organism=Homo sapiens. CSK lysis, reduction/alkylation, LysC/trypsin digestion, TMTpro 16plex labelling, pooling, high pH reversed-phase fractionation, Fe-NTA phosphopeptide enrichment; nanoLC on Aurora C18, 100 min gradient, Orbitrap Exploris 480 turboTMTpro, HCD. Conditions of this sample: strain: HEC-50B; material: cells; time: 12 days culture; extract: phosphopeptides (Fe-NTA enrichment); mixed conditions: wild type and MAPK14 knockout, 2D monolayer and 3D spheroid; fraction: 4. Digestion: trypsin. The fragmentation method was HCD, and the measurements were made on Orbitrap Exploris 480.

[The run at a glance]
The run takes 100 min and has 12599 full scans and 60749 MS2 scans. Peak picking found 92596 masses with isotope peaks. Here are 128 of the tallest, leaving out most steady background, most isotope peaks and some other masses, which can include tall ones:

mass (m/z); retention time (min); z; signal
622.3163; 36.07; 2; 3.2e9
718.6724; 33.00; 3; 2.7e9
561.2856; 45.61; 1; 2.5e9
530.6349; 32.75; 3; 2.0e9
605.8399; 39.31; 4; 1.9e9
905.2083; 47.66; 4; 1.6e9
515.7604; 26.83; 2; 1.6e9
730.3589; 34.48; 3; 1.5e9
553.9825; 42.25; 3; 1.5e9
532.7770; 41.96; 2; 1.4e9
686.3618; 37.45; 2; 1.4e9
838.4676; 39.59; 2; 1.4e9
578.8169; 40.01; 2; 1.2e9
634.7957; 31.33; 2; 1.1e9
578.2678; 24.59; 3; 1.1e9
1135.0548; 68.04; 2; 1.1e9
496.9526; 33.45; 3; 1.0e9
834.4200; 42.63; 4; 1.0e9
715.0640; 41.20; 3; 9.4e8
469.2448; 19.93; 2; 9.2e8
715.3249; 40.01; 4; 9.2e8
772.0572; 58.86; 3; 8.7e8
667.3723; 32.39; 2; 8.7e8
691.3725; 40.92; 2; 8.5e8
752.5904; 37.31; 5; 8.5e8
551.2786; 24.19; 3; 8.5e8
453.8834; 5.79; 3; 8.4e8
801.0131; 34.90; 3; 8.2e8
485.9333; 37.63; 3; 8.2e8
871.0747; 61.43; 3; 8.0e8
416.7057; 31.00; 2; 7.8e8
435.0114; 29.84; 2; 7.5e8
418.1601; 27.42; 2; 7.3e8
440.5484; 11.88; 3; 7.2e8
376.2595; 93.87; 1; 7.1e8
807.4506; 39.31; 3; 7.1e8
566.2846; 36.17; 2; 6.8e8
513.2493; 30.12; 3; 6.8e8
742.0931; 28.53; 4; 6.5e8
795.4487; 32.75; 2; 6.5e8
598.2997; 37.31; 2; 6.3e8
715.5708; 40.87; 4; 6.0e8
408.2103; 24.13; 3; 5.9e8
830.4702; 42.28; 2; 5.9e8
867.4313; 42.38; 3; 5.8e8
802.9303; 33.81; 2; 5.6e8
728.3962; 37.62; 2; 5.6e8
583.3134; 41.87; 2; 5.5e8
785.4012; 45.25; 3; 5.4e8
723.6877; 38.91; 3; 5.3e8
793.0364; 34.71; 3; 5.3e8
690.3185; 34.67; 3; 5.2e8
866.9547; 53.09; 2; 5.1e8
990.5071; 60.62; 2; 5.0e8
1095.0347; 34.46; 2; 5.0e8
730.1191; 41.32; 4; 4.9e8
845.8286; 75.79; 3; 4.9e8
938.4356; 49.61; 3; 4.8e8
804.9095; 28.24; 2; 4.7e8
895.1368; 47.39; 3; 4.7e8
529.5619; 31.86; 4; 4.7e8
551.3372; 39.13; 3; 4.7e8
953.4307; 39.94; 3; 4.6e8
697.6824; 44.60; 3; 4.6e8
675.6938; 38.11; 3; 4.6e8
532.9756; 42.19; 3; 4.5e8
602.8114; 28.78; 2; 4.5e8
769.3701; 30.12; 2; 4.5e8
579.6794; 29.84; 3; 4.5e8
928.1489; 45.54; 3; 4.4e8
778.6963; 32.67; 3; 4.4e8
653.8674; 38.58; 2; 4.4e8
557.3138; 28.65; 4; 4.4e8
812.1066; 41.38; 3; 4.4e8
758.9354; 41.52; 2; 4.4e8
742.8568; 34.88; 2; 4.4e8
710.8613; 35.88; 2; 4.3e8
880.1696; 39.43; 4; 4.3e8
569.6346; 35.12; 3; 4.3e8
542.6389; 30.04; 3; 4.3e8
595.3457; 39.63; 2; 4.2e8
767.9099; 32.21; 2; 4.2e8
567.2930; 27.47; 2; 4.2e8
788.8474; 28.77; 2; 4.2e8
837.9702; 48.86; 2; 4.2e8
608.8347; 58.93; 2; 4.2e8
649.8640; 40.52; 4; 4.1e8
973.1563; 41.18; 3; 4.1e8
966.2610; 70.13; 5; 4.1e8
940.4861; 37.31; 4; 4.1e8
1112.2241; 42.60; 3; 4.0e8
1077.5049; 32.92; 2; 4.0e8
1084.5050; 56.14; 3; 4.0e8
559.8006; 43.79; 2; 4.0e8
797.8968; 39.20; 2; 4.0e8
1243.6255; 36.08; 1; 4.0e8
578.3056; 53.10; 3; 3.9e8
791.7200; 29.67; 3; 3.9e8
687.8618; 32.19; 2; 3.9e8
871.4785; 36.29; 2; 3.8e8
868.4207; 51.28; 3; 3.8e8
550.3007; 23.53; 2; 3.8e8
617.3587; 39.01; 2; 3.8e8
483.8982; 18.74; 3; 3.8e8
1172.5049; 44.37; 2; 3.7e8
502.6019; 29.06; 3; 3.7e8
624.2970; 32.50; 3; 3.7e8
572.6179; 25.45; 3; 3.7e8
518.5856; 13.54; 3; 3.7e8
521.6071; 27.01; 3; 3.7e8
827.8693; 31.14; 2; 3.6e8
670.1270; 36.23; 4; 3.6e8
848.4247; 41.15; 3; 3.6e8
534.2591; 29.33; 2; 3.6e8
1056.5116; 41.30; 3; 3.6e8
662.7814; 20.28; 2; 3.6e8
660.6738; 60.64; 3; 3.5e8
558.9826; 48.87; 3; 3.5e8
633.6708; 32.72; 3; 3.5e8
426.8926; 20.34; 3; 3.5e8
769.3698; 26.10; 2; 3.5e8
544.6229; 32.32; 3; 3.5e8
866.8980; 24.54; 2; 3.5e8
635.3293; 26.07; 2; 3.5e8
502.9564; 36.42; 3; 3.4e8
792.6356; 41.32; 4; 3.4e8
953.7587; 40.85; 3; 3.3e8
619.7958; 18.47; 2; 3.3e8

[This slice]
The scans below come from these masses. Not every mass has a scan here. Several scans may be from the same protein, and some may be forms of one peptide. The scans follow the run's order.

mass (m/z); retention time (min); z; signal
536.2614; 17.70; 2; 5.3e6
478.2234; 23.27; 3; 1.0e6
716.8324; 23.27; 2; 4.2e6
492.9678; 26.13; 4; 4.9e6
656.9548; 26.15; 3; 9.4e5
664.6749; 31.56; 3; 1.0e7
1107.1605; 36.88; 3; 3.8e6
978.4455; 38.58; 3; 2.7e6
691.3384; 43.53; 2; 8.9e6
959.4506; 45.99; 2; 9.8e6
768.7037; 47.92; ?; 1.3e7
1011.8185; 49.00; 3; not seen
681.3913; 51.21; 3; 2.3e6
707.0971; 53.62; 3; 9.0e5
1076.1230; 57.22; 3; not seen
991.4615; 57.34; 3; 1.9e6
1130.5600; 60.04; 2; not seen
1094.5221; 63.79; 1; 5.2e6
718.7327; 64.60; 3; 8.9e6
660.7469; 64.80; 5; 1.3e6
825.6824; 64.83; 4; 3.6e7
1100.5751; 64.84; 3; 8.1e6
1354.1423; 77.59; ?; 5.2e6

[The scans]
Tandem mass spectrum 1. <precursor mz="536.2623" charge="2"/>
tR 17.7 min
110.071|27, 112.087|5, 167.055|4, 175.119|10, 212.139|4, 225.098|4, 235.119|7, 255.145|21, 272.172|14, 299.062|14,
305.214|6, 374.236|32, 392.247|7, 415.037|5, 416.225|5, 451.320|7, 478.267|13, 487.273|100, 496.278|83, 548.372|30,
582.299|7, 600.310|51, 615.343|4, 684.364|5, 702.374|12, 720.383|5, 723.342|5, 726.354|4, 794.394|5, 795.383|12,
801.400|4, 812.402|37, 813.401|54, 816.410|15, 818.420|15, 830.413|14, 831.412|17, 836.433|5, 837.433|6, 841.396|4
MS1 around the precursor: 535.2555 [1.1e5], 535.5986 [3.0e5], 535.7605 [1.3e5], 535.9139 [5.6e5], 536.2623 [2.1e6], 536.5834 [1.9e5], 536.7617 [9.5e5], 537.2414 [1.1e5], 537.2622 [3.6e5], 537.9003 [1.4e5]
Best hit: (+304.21)-S(+79.97)PSGSPR (prob. 95%)
Assignments: 487.273: precursor-H3PO4^2 | 600.310: y6 | 255.145: y2-NH3 | 272.172: y2 | 702.374: b5-H3PO4 | 175.119: y1 | 582.299: y6-H2O | 305.214: intact tag | 112.087: imm R-NH3 | 416.225: y4 | 615.343: b4-H3PO4

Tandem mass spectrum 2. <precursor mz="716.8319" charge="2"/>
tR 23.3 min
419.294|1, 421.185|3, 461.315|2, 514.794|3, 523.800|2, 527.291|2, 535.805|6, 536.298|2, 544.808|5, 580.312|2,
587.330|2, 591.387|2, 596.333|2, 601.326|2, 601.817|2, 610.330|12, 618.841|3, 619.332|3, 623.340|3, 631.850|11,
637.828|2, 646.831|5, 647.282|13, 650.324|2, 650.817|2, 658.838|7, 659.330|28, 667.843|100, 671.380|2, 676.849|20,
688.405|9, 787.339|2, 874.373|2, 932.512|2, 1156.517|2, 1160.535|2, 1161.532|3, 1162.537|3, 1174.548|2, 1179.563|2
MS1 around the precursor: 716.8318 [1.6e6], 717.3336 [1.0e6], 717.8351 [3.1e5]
Best hit: (+304.21)-RSAS(+79.97)PERMD (prob. 95%) / (+304.21)-RS(+79.97)ASPERMD (prob. 5%)
Assignments, assuming the first: 667.843: precursor-H3PO4^2 | 647.282: y5 | 688.405: b4-H3PO4 | 535.805: b7-H3PO4^2 | 421.185: y3 | 874.373: y8-H3PO4 | 601.326: b8-H3PO4^2 | 461.315: b1 | 591.387: a3 | 650.324: b8^2 | 787.339: y7-H3PO4

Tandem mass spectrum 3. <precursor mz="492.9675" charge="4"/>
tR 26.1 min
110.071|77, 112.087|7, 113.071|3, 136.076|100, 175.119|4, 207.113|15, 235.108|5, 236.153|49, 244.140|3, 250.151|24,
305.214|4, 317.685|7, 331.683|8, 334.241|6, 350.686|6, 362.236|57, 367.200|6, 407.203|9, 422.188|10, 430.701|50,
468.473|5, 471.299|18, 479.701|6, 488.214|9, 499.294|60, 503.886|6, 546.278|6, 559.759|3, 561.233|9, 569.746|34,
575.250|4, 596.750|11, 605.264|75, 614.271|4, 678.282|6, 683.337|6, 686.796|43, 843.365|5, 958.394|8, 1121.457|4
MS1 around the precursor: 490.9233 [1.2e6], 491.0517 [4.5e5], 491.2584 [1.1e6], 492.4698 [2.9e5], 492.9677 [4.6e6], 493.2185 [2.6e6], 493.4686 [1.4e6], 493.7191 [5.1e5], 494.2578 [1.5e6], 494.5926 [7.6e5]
Best hit: (+304.21)-GHYAYDC(+57.02)HRYS(+79.97)R (prob. 95%)
Assignments: 136.076: imm Y | 110.071: imm H | 605.264: y9-H3PO4^2 | 499.294: b2 | 362.236: b1 | 430.701: y6-H3PO4^2 | 686.796: y10-H3PO4^2 | 569.746: y8-H3PO4^2 | 250.151: b2^2 | 471.299: a2 | 207.113: internal YA-CO | 488.214: y7-H3PO4^2 | 407.203: y3-H3PO4 | 331.683: b3^2 | 112.087: imm R-NH3 | 350.686: y5-H3PO4^2 | 334.241: a1 | 367.200: b4^2 | 468.473: precursor-H3PO4^4 | 235.108: internal YA | 175.119: y1 | 305.214: intact tag | 244.140: y2-H3PO4

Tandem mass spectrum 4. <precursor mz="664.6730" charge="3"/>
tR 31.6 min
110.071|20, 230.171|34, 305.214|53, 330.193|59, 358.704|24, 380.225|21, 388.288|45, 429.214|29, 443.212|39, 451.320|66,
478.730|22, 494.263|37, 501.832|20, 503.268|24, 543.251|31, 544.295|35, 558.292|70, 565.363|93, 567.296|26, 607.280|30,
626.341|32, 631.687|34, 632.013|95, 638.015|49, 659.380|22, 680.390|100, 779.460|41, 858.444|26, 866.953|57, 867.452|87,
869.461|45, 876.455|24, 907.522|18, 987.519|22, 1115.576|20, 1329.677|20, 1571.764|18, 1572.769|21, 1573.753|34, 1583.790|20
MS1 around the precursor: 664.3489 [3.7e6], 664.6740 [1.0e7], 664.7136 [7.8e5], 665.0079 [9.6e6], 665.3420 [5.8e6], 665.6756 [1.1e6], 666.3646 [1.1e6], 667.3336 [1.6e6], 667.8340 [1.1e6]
Best hit: (+304.21)-RES(+79.97)GAAEQVDNK(+304.21) (prob. 99%)
Assignments: 680.390: y3 | 632.013: precursor-H3PO4^3 | 565.363: y2 | 558.292: b8-H3PO4^2 | 451.320: y1 | 330.193: b3-H3PO4^2 | 305.214: intact tag | 779.460: y4 | 443.212: b5^2 | 494.263: b7-H3PO4^2 | 543.251: b7^2 | 607.280: b8^2 | 358.704: b4-H3PO4^2 | 987.519: b7-H3PO4 | 659.380: b3-H3PO4 | 478.730: b6^2 | 1329.677: b10-H3PO4 | 1115.576: b8-H3PO4 | 907.522: y5

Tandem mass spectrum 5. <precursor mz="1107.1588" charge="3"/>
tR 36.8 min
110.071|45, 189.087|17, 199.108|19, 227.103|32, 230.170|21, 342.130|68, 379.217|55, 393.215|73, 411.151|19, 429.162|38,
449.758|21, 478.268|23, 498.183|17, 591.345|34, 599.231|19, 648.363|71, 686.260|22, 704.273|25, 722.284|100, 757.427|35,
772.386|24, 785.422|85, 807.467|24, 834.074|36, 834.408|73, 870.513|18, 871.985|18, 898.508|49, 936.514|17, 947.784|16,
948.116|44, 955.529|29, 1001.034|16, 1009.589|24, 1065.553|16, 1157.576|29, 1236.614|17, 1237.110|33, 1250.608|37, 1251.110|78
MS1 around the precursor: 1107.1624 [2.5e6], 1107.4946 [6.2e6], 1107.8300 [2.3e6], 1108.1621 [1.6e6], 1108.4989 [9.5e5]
Best hit: (+304.21)-GTQGHLGPEK(+304.21)EEEES(+79.97)DGEPEDSSTS (prob. 98%)
Assignments: 722.284: y7 | 785.422: b5 | 1251.110: b18-H3PO4^2 M+1 | 393.215: b5^2 | 648.363: b4 | 342.130: internal PED | 898.508: b6 | 110.071: imm H | 429.162: internal PEDS | 1250.608: b18-H3PO4^2 | 757.427: a5 | 591.345: b3 | 227.103: internal PE | 955.529: b7 | 1157.576: b16-H3PO4^2 | 704.273: y7-H2O | 807.467: b10^2 | 478.268: b7^2 | 449.758: b6^2 | 199.108: internal PE-CO | 871.985: b11^2 | 870.513: a6 | 189.087: y2-H2O | 936.514: b12^2 | 1001.034: b13^2 | 1065.553: b14^2

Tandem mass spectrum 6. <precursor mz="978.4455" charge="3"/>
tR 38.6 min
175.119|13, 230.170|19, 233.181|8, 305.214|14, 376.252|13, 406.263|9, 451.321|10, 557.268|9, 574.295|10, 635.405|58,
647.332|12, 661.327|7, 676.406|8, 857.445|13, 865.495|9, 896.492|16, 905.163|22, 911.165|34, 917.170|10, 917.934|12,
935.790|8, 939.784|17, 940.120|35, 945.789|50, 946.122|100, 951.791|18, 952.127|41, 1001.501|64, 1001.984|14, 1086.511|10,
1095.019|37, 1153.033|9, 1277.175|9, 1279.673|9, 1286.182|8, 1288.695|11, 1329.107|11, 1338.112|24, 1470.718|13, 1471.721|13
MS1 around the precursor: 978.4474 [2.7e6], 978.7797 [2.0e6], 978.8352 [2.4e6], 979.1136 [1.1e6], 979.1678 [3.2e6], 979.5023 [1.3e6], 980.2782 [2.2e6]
Best hit: (+304.21)-AS(+79.97)SDGEGTMSRPASVDGSPVSPSTNR (prob. 45%) / (+304.21)-ASS(+79.97)DGEGTMSRPASVDGSPVSPSTNR (prob. 45%)
Assignments, assuming the first: 946.122: precursor-H3PO4^3 M+1 | 1001.501: y10 | 945.789: precursor-H3PO4^3 | 1095.019: y22^2 | 305.214: intact tag | 1001.984: y20^2 | 175.119: y1 | 1471.721: y15 M+1 | 1470.718: y15 | 376.252: b1 | 857.445: y8 | 917.934: b16-H3PO4^2 | 647.332: b4-H3PO4 | 1086.511: y22-NH3^2 | 574.295: y5 | 557.268: y5-NH3 | 661.327: y6

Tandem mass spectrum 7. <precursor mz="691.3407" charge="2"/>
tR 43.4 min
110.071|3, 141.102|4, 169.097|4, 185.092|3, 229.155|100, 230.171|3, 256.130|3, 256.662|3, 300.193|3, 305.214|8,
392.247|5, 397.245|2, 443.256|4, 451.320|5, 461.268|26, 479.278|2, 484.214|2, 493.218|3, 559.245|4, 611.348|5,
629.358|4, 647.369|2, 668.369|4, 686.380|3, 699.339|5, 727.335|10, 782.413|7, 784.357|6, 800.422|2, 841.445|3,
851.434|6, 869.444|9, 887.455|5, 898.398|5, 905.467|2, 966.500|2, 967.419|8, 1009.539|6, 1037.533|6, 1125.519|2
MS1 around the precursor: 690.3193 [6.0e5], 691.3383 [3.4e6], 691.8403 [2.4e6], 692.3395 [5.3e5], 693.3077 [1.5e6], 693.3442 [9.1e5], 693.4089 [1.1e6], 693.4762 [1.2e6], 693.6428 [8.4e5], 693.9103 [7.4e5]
Best hit: (+304.21)-SS(+79.97)PAGNSPAPL (prob. 99%)
Assignments: 229.155: y2 | 461.268: b2-H3PO4 | 727.335: b4 | 305.214: intact tag | 967.419: b7-H2O | 784.357: b5 | 392.247: b1 | 898.398: b6 | 699.339: a4 | 887.455: b7-H3PO4 | 629.358: b4-H3PO4 | 141.102: internal PA-CO | 559.245: b2 | 169.097: internal PA | 256.130: internal SPA | 686.380: b5-H3PO4 | 185.092: internal SP | 300.193: y3 | 397.245: y4 | 800.422: b6-H3PO4

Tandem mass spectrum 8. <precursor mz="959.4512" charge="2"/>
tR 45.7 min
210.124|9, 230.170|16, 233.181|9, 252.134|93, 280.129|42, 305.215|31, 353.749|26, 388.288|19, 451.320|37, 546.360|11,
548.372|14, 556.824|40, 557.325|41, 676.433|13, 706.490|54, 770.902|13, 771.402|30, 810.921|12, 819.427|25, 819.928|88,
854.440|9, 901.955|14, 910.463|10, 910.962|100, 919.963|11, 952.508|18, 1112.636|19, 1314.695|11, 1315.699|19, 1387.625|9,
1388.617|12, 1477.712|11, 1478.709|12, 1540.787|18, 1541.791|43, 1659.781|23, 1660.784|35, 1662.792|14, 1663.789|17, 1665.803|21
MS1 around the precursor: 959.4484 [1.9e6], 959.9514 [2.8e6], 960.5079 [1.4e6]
Best hit: (+42.01)-AS(+79.97)PPESDGFSDVRK(+304.21) (prob. 90%)
Assignments: 706.490: y3 | 280.129: b3-H3PO4 | 557.325: y7^2 M+1 | 556.824: y7^2 | 451.320: y1 | 305.215: intact tag | 819.427: y12^2 | 1112.636: y7 | 1540.787: y11 | 770.902: y11^2 | 810.921: y12-NH3^2 | 1314.695: y9 | 910.463: precursor-H3PO4^2

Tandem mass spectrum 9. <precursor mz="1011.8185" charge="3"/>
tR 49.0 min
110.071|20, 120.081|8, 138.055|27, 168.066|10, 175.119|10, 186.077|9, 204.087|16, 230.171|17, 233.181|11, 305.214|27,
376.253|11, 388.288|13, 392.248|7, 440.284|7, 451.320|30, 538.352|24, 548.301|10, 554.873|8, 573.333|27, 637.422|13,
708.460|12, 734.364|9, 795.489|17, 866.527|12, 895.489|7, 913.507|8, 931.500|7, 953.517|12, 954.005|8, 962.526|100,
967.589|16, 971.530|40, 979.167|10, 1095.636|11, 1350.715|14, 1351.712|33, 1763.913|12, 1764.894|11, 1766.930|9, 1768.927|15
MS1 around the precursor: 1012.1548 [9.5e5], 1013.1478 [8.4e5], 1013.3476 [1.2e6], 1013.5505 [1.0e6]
Best hit: (+304.21)-SSS(+79.97)ADFGTFNTSQSHQTASAVSK(+304.21) (prob. 55%) / (+304.21)-SS(+79.97)SADFGTFNTSQSHQTASAVSK(+304.21) (prob. 35%)
Assignments, assuming the first: 451.320: y1 | 305.214: intact tag | 538.352: y2 | 110.071: imm H | 795.489: y5 | 637.422: y3 | 866.527: y6 | 708.460: y4 | 1095.636: y8 | 979.167: precursor-H3PO4^3 | 548.301: b3-H3PO4 | 734.364: b5-H3PO4 | 120.081: imm F | 392.248: b1

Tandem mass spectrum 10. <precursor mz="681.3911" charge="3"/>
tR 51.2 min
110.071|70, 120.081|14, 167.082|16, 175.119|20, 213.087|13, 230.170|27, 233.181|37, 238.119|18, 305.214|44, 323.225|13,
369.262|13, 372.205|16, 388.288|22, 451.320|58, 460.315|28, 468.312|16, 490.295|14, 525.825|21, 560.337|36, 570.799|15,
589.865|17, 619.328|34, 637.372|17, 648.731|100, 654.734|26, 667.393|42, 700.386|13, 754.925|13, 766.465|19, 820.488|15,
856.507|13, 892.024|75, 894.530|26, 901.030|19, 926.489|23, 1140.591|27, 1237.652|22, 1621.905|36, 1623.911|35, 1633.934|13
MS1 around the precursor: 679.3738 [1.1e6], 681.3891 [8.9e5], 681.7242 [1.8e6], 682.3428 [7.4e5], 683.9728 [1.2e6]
Best hit: (+304.21)-K(+304.21)LS(+79.97)VC(+57.02)VSEK(+304.21) (prob. 99%)
Assignments: 648.731: precursor-H3PO4^3 | 451.320: y1 | 305.214: intact tag | 667.393: y3 | 460.315: b3-H3PO4^2 | 926.489: y5 | 766.465: y4 | 589.865: b5-H3PO4^2 | 369.262: b1^2

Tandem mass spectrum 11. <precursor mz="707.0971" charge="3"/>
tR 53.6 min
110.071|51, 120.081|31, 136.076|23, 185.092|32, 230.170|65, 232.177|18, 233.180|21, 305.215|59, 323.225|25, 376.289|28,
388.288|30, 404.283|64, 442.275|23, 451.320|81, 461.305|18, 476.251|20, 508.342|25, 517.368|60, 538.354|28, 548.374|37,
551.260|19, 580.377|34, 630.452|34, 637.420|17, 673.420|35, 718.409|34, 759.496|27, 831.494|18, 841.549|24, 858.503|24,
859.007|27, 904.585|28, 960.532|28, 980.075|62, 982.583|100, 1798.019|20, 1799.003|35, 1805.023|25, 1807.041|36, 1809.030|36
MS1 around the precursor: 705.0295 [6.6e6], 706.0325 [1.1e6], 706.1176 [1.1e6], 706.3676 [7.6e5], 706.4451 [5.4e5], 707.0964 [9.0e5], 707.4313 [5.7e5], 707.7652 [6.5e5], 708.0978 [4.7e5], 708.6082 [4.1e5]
Best hit: (+304.21)-VGQEIEVRPGIVSK(+304.21) (prob. 99%)
Assignments: 451.320: y1 | 404.283: b1 | 305.215: intact tag | 718.409: b4 | 580.377: y8^2 | 960.532: b6 | 376.289: a1 | 538.354: y2 | 904.585: y6 | 859.007: y13^2 M+1 | 858.503: y13^2 | 461.305: b2 | 831.494: b5 | 637.420: y3

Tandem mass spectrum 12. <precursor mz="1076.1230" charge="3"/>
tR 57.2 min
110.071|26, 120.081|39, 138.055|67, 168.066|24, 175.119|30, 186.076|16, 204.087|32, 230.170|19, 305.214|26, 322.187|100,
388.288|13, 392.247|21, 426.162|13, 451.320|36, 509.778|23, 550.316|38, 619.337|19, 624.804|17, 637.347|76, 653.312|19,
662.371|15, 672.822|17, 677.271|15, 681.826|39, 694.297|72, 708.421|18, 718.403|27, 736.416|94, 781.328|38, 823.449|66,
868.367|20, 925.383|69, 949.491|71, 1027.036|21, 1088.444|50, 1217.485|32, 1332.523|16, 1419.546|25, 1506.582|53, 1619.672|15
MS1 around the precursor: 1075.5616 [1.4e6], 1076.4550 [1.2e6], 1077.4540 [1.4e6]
Best hit: (+304.21)-SSASVSGS(+79.97)PSDGGFISSDEYGSSPC(+57.02)DFR (prob. 95%)
Assignments: 322.187: y2 | 736.416: b5 | 637.347: b4 | 694.297: y5 | 949.491: b8-H3PO4 | 925.383: y8 | 823.449: b6 | 1506.582: y13 | 1088.444: y9 | 120.081: imm F | 550.316: b3 | 781.328: y6 | 1217.485: y10 | 175.119: y1 | 718.403: b5-H2O | 305.214: intact tag | 1419.546: y12 | 392.247: b1 | 868.367: y7 | 619.337: b4-H2O | 708.421: a5 | 1332.523: y11 | 677.271: y5-NH3 | 1619.672: y14

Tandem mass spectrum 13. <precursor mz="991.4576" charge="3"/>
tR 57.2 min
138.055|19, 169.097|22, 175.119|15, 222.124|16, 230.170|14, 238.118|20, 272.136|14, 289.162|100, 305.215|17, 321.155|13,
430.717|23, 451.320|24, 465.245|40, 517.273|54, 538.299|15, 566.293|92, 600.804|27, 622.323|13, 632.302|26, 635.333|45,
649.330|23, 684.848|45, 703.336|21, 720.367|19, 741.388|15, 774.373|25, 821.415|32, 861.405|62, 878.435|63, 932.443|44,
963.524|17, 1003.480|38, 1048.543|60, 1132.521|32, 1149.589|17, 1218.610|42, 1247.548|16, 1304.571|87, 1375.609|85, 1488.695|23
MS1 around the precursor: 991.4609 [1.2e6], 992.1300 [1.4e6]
Best hit: (+304.21)-C(+57.02)TPGTGLGTS(+79.97)PALAGDEAASAADLDNR (prob. 98%)
Assignments: 289.162: y2 | 566.293: b2 | 1304.571: y13 | 1375.609: y14 | 878.435: b6 | 861.405: y8 | 1048.543: b8 | 517.273: y4 | 932.443: y9 | 1218.610: b10-H3PO4 | 465.245: b1 | 1003.480: y10 | 821.415: b5 | 1132.521: y11 | 632.302: y5 | 774.373: y7 | 1488.695: y15 | 169.097: internal PA | 703.336: y6 | 720.367: b4 | 305.215: intact tag | 1149.589: b9 | 1247.548: y12 | 175.119: y1 | 538.299: a2 | 272.136: y2-NH3

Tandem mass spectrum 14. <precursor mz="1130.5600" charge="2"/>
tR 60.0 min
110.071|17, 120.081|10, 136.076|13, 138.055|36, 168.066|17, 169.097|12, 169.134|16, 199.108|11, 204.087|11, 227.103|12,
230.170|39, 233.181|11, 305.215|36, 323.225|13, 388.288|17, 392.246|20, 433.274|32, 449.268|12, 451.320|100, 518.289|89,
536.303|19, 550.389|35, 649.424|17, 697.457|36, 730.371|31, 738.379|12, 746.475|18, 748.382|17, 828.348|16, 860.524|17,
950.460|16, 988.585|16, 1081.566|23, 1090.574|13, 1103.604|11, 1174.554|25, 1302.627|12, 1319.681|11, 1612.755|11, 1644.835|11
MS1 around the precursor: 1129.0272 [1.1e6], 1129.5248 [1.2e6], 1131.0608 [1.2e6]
Best hit: (+304.21)-SGS(+79.97)PDLSEDQYFVK(+304.21) (prob. 99%)
Assignments: 451.320: y1 | 518.289: b3-H3PO4 | 305.215: intact tag | 697.457: y3 | 550.389: y2 | 730.371: b5-H3PO4 | 1174.554: b9-H3PO4 | 1081.566: precursor-H3PO4^2 | 392.246: b1 | 860.524: y4 | 828.348: b5 | 988.585: y5 | 136.076: imm Y | 449.268: b2 | 1319.681: y8 | 1612.755: b12-H3PO4 | 1103.604: y6 | 1644.835: y11 | 120.081: imm F

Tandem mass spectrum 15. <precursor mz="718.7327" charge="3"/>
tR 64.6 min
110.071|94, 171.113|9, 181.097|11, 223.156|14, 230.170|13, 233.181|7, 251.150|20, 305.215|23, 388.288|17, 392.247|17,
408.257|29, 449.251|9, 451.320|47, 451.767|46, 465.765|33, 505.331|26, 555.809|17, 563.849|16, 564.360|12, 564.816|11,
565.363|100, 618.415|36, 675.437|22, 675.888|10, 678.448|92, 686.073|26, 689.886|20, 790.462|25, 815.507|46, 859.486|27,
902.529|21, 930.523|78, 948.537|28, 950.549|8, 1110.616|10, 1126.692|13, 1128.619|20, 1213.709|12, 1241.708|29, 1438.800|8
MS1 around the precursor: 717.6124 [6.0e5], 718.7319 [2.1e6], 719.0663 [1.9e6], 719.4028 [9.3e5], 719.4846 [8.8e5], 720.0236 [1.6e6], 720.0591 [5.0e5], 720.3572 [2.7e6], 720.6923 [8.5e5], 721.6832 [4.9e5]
Best hit: (+304.21)-SLLGDS(+79.97)APTLHLNK(+304.21) (prob. 99%)
Assignments: 565.363: y2 | 110.071: imm H | 678.448: y3 | 930.523: b7-H3PO4 | 451.320: y1 | 815.507: y4 | 618.415: b3 | 1241.708: b10-H3PO4 | 408.257: y4^2 | 859.486: b6-H3PO4 | 686.073: precursor-H3PO4^3 | 505.331: b2 | 790.462: b5 | 305.215: intact tag | 675.437: b4 | 689.886: b11-H3PO4^2 | 1128.619: b9-H3PO4 | 251.150: internal LH | 392.247: b1 | 563.849: y7^2 | 223.156: internal LH-CO | 1126.692: y7 | 171.113: internal LG | 449.251: internal PTLH | 1438.800: y11-H3PO4

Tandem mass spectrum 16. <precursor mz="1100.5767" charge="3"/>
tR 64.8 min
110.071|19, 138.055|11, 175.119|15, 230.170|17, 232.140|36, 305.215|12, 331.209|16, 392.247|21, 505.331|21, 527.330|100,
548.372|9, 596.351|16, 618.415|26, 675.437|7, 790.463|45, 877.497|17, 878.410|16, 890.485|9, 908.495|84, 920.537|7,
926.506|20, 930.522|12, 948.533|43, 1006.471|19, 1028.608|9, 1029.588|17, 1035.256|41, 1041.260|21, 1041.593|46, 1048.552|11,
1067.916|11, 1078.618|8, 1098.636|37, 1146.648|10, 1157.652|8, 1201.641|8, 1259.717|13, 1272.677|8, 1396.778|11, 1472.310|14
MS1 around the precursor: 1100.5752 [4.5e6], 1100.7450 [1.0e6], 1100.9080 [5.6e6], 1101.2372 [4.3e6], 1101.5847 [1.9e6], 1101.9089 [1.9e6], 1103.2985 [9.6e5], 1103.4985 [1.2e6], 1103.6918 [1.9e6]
Relative to scan 15, this peptide measures about 1145.53 Da heavier. Shared peaks include that scan's b1, b2, b3, b4 and b5.
Best hit: (+304.21)-SLLGDSAPTLHLNK(+304.21)GT(+79.97)PSQS(+79.97)PVVGR (prob. 98%)
Assignments: 527.330: y5 | 908.495: y9-H3PO4 | 790.463: b5 | 948.533: b7 | 1098.636: b16-H3PO4^2 | 232.140: y2 | 618.415: b3 | 505.331: b2 | 392.247: b1 | 1006.471: y9 | 110.071: imm H | 877.497: b6 | 331.209: y3 | 596.351: y6-H3PO4 | 175.119: y1 | 1259.717: b10 | 305.215: intact tag | 930.522: b7-H2O | 1396.778: b11 | 1067.916: precursor-H3PO4^3 | 1028.608: b14^2 | 920.537: a7 | 675.437: b4

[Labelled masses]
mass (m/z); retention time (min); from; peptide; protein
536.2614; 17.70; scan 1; (+304.21)-S(+79.97)PSGSPR; SRSF7
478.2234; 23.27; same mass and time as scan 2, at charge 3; (+304.21)-RSAS(+79.97)PERMD (site uncertain); SRSF7
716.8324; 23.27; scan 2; (+304.21)-RSAS(+79.97)PERMD (site uncertain); SRSF7
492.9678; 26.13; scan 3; (+304.21)-GHYAYDC(+57.02)HRYS(+79.97)R; SRSF7
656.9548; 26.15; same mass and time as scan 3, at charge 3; (+304.21)-GHYAYDC(+57.02)HRYS(+79.97)R; SRSF7
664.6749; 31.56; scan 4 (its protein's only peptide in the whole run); (+304.21)-RES(+79.97)GAAEQVDNK(+304.21); ANKFY1 (rests on one peptide)
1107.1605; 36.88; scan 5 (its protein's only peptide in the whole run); (+304.21)-GTQGHLGPEK(+304.21)EEEES(+79.97)DGEPEDSSTS; DIS3L2 (rests on one peptide)
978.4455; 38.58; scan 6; (+304.21)-AS(+79.97)SDGEGTMSRPASVDGSPVSPSTNR (site uncertain); IRS1
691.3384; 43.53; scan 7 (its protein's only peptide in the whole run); (+304.21)-SS(+79.97)PAGNSPAPL; PEG10 (or a close relative) (rests on one peptide)
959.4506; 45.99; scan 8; (+42.01)-AS(+79.97)PPESDGFSDVRK(+304.21); IRS1
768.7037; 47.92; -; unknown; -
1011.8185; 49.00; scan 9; (+304.21)-SSS(+79.97)ADFGTFNTSQSHQTASAVSK(+304.21) (site uncertain); AGFG1
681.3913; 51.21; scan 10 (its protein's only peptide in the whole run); (+304.21)-K(+304.21)LS(+79.97)VC(+57.02)VSEK(+304.21); DIS3L2 (rests on one peptide)
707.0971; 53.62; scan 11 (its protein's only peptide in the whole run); (+304.21)-VGQEIEVRPGIVSK(+304.21); EIF2S3 (rests on one peptide)
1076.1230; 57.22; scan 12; (+304.21)-SSASVSGS(+79.97)PSDGGFISSDEYGSSPC(+57.02)DFR; IRS1
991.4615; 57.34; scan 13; (+304.21)-C(+57.02)TPGTGLGTS(+79.97)PALAGDEAASAADLDNR; IRS1
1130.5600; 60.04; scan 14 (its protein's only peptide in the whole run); (+304.21)-SGS(+79.97)PDLSEDQYFVK(+304.21); GAREM1 (rests on one peptide)
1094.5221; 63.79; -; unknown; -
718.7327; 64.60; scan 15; (+304.21)-SLLGDS(+79.97)APTLHLNK(+304.21); AGFG1
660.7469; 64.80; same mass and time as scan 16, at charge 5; (+304.21)-SLLGDSAPTLHLNK(+304.21)GT(+79.97)PSQS(+79.97)PVVGR; AGFG1
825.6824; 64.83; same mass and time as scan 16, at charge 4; (+304.21)-SLLGDSAPTLHLNK(+304.21)GT(+79.97)PSQS(+79.97)PVVGR; AGFG1
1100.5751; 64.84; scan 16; (+304.21)-SLLGDSAPTLHLNK(+304.21)GT(+79.97)PSQS(+79.97)PVVGR; AGFG1
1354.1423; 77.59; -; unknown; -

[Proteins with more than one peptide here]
- Scans 1, 2 and 3: 3 peptides of Serine/arginine-rich splicing factor 7 (SRSF7, Q16629). These scans cover residues 113-124 and 223-238 of its 238 residues.
- Scans 5 and 10: 2 peptides of DIS3-like exonuclease 2 (DIS3L2, Q8IYB7). These scans cover residues 192-200 and 861-885 of its 885 residues.
- Scans 6, 8, 12 and 13: 4 peptides of Insulin receptor substrate 1 (IRS1, P35568). These scans cover residues 2-15, 328-353, 412-439 and 494-520 of its 1242 residues.
- Scans 9, 15 and 16: 3 peptides of Arf-GAP domain and FG repeat-containing protein 1 (AGFG1, P52594). These scans cover residues 162-186 and 291-313 of its 562 residues.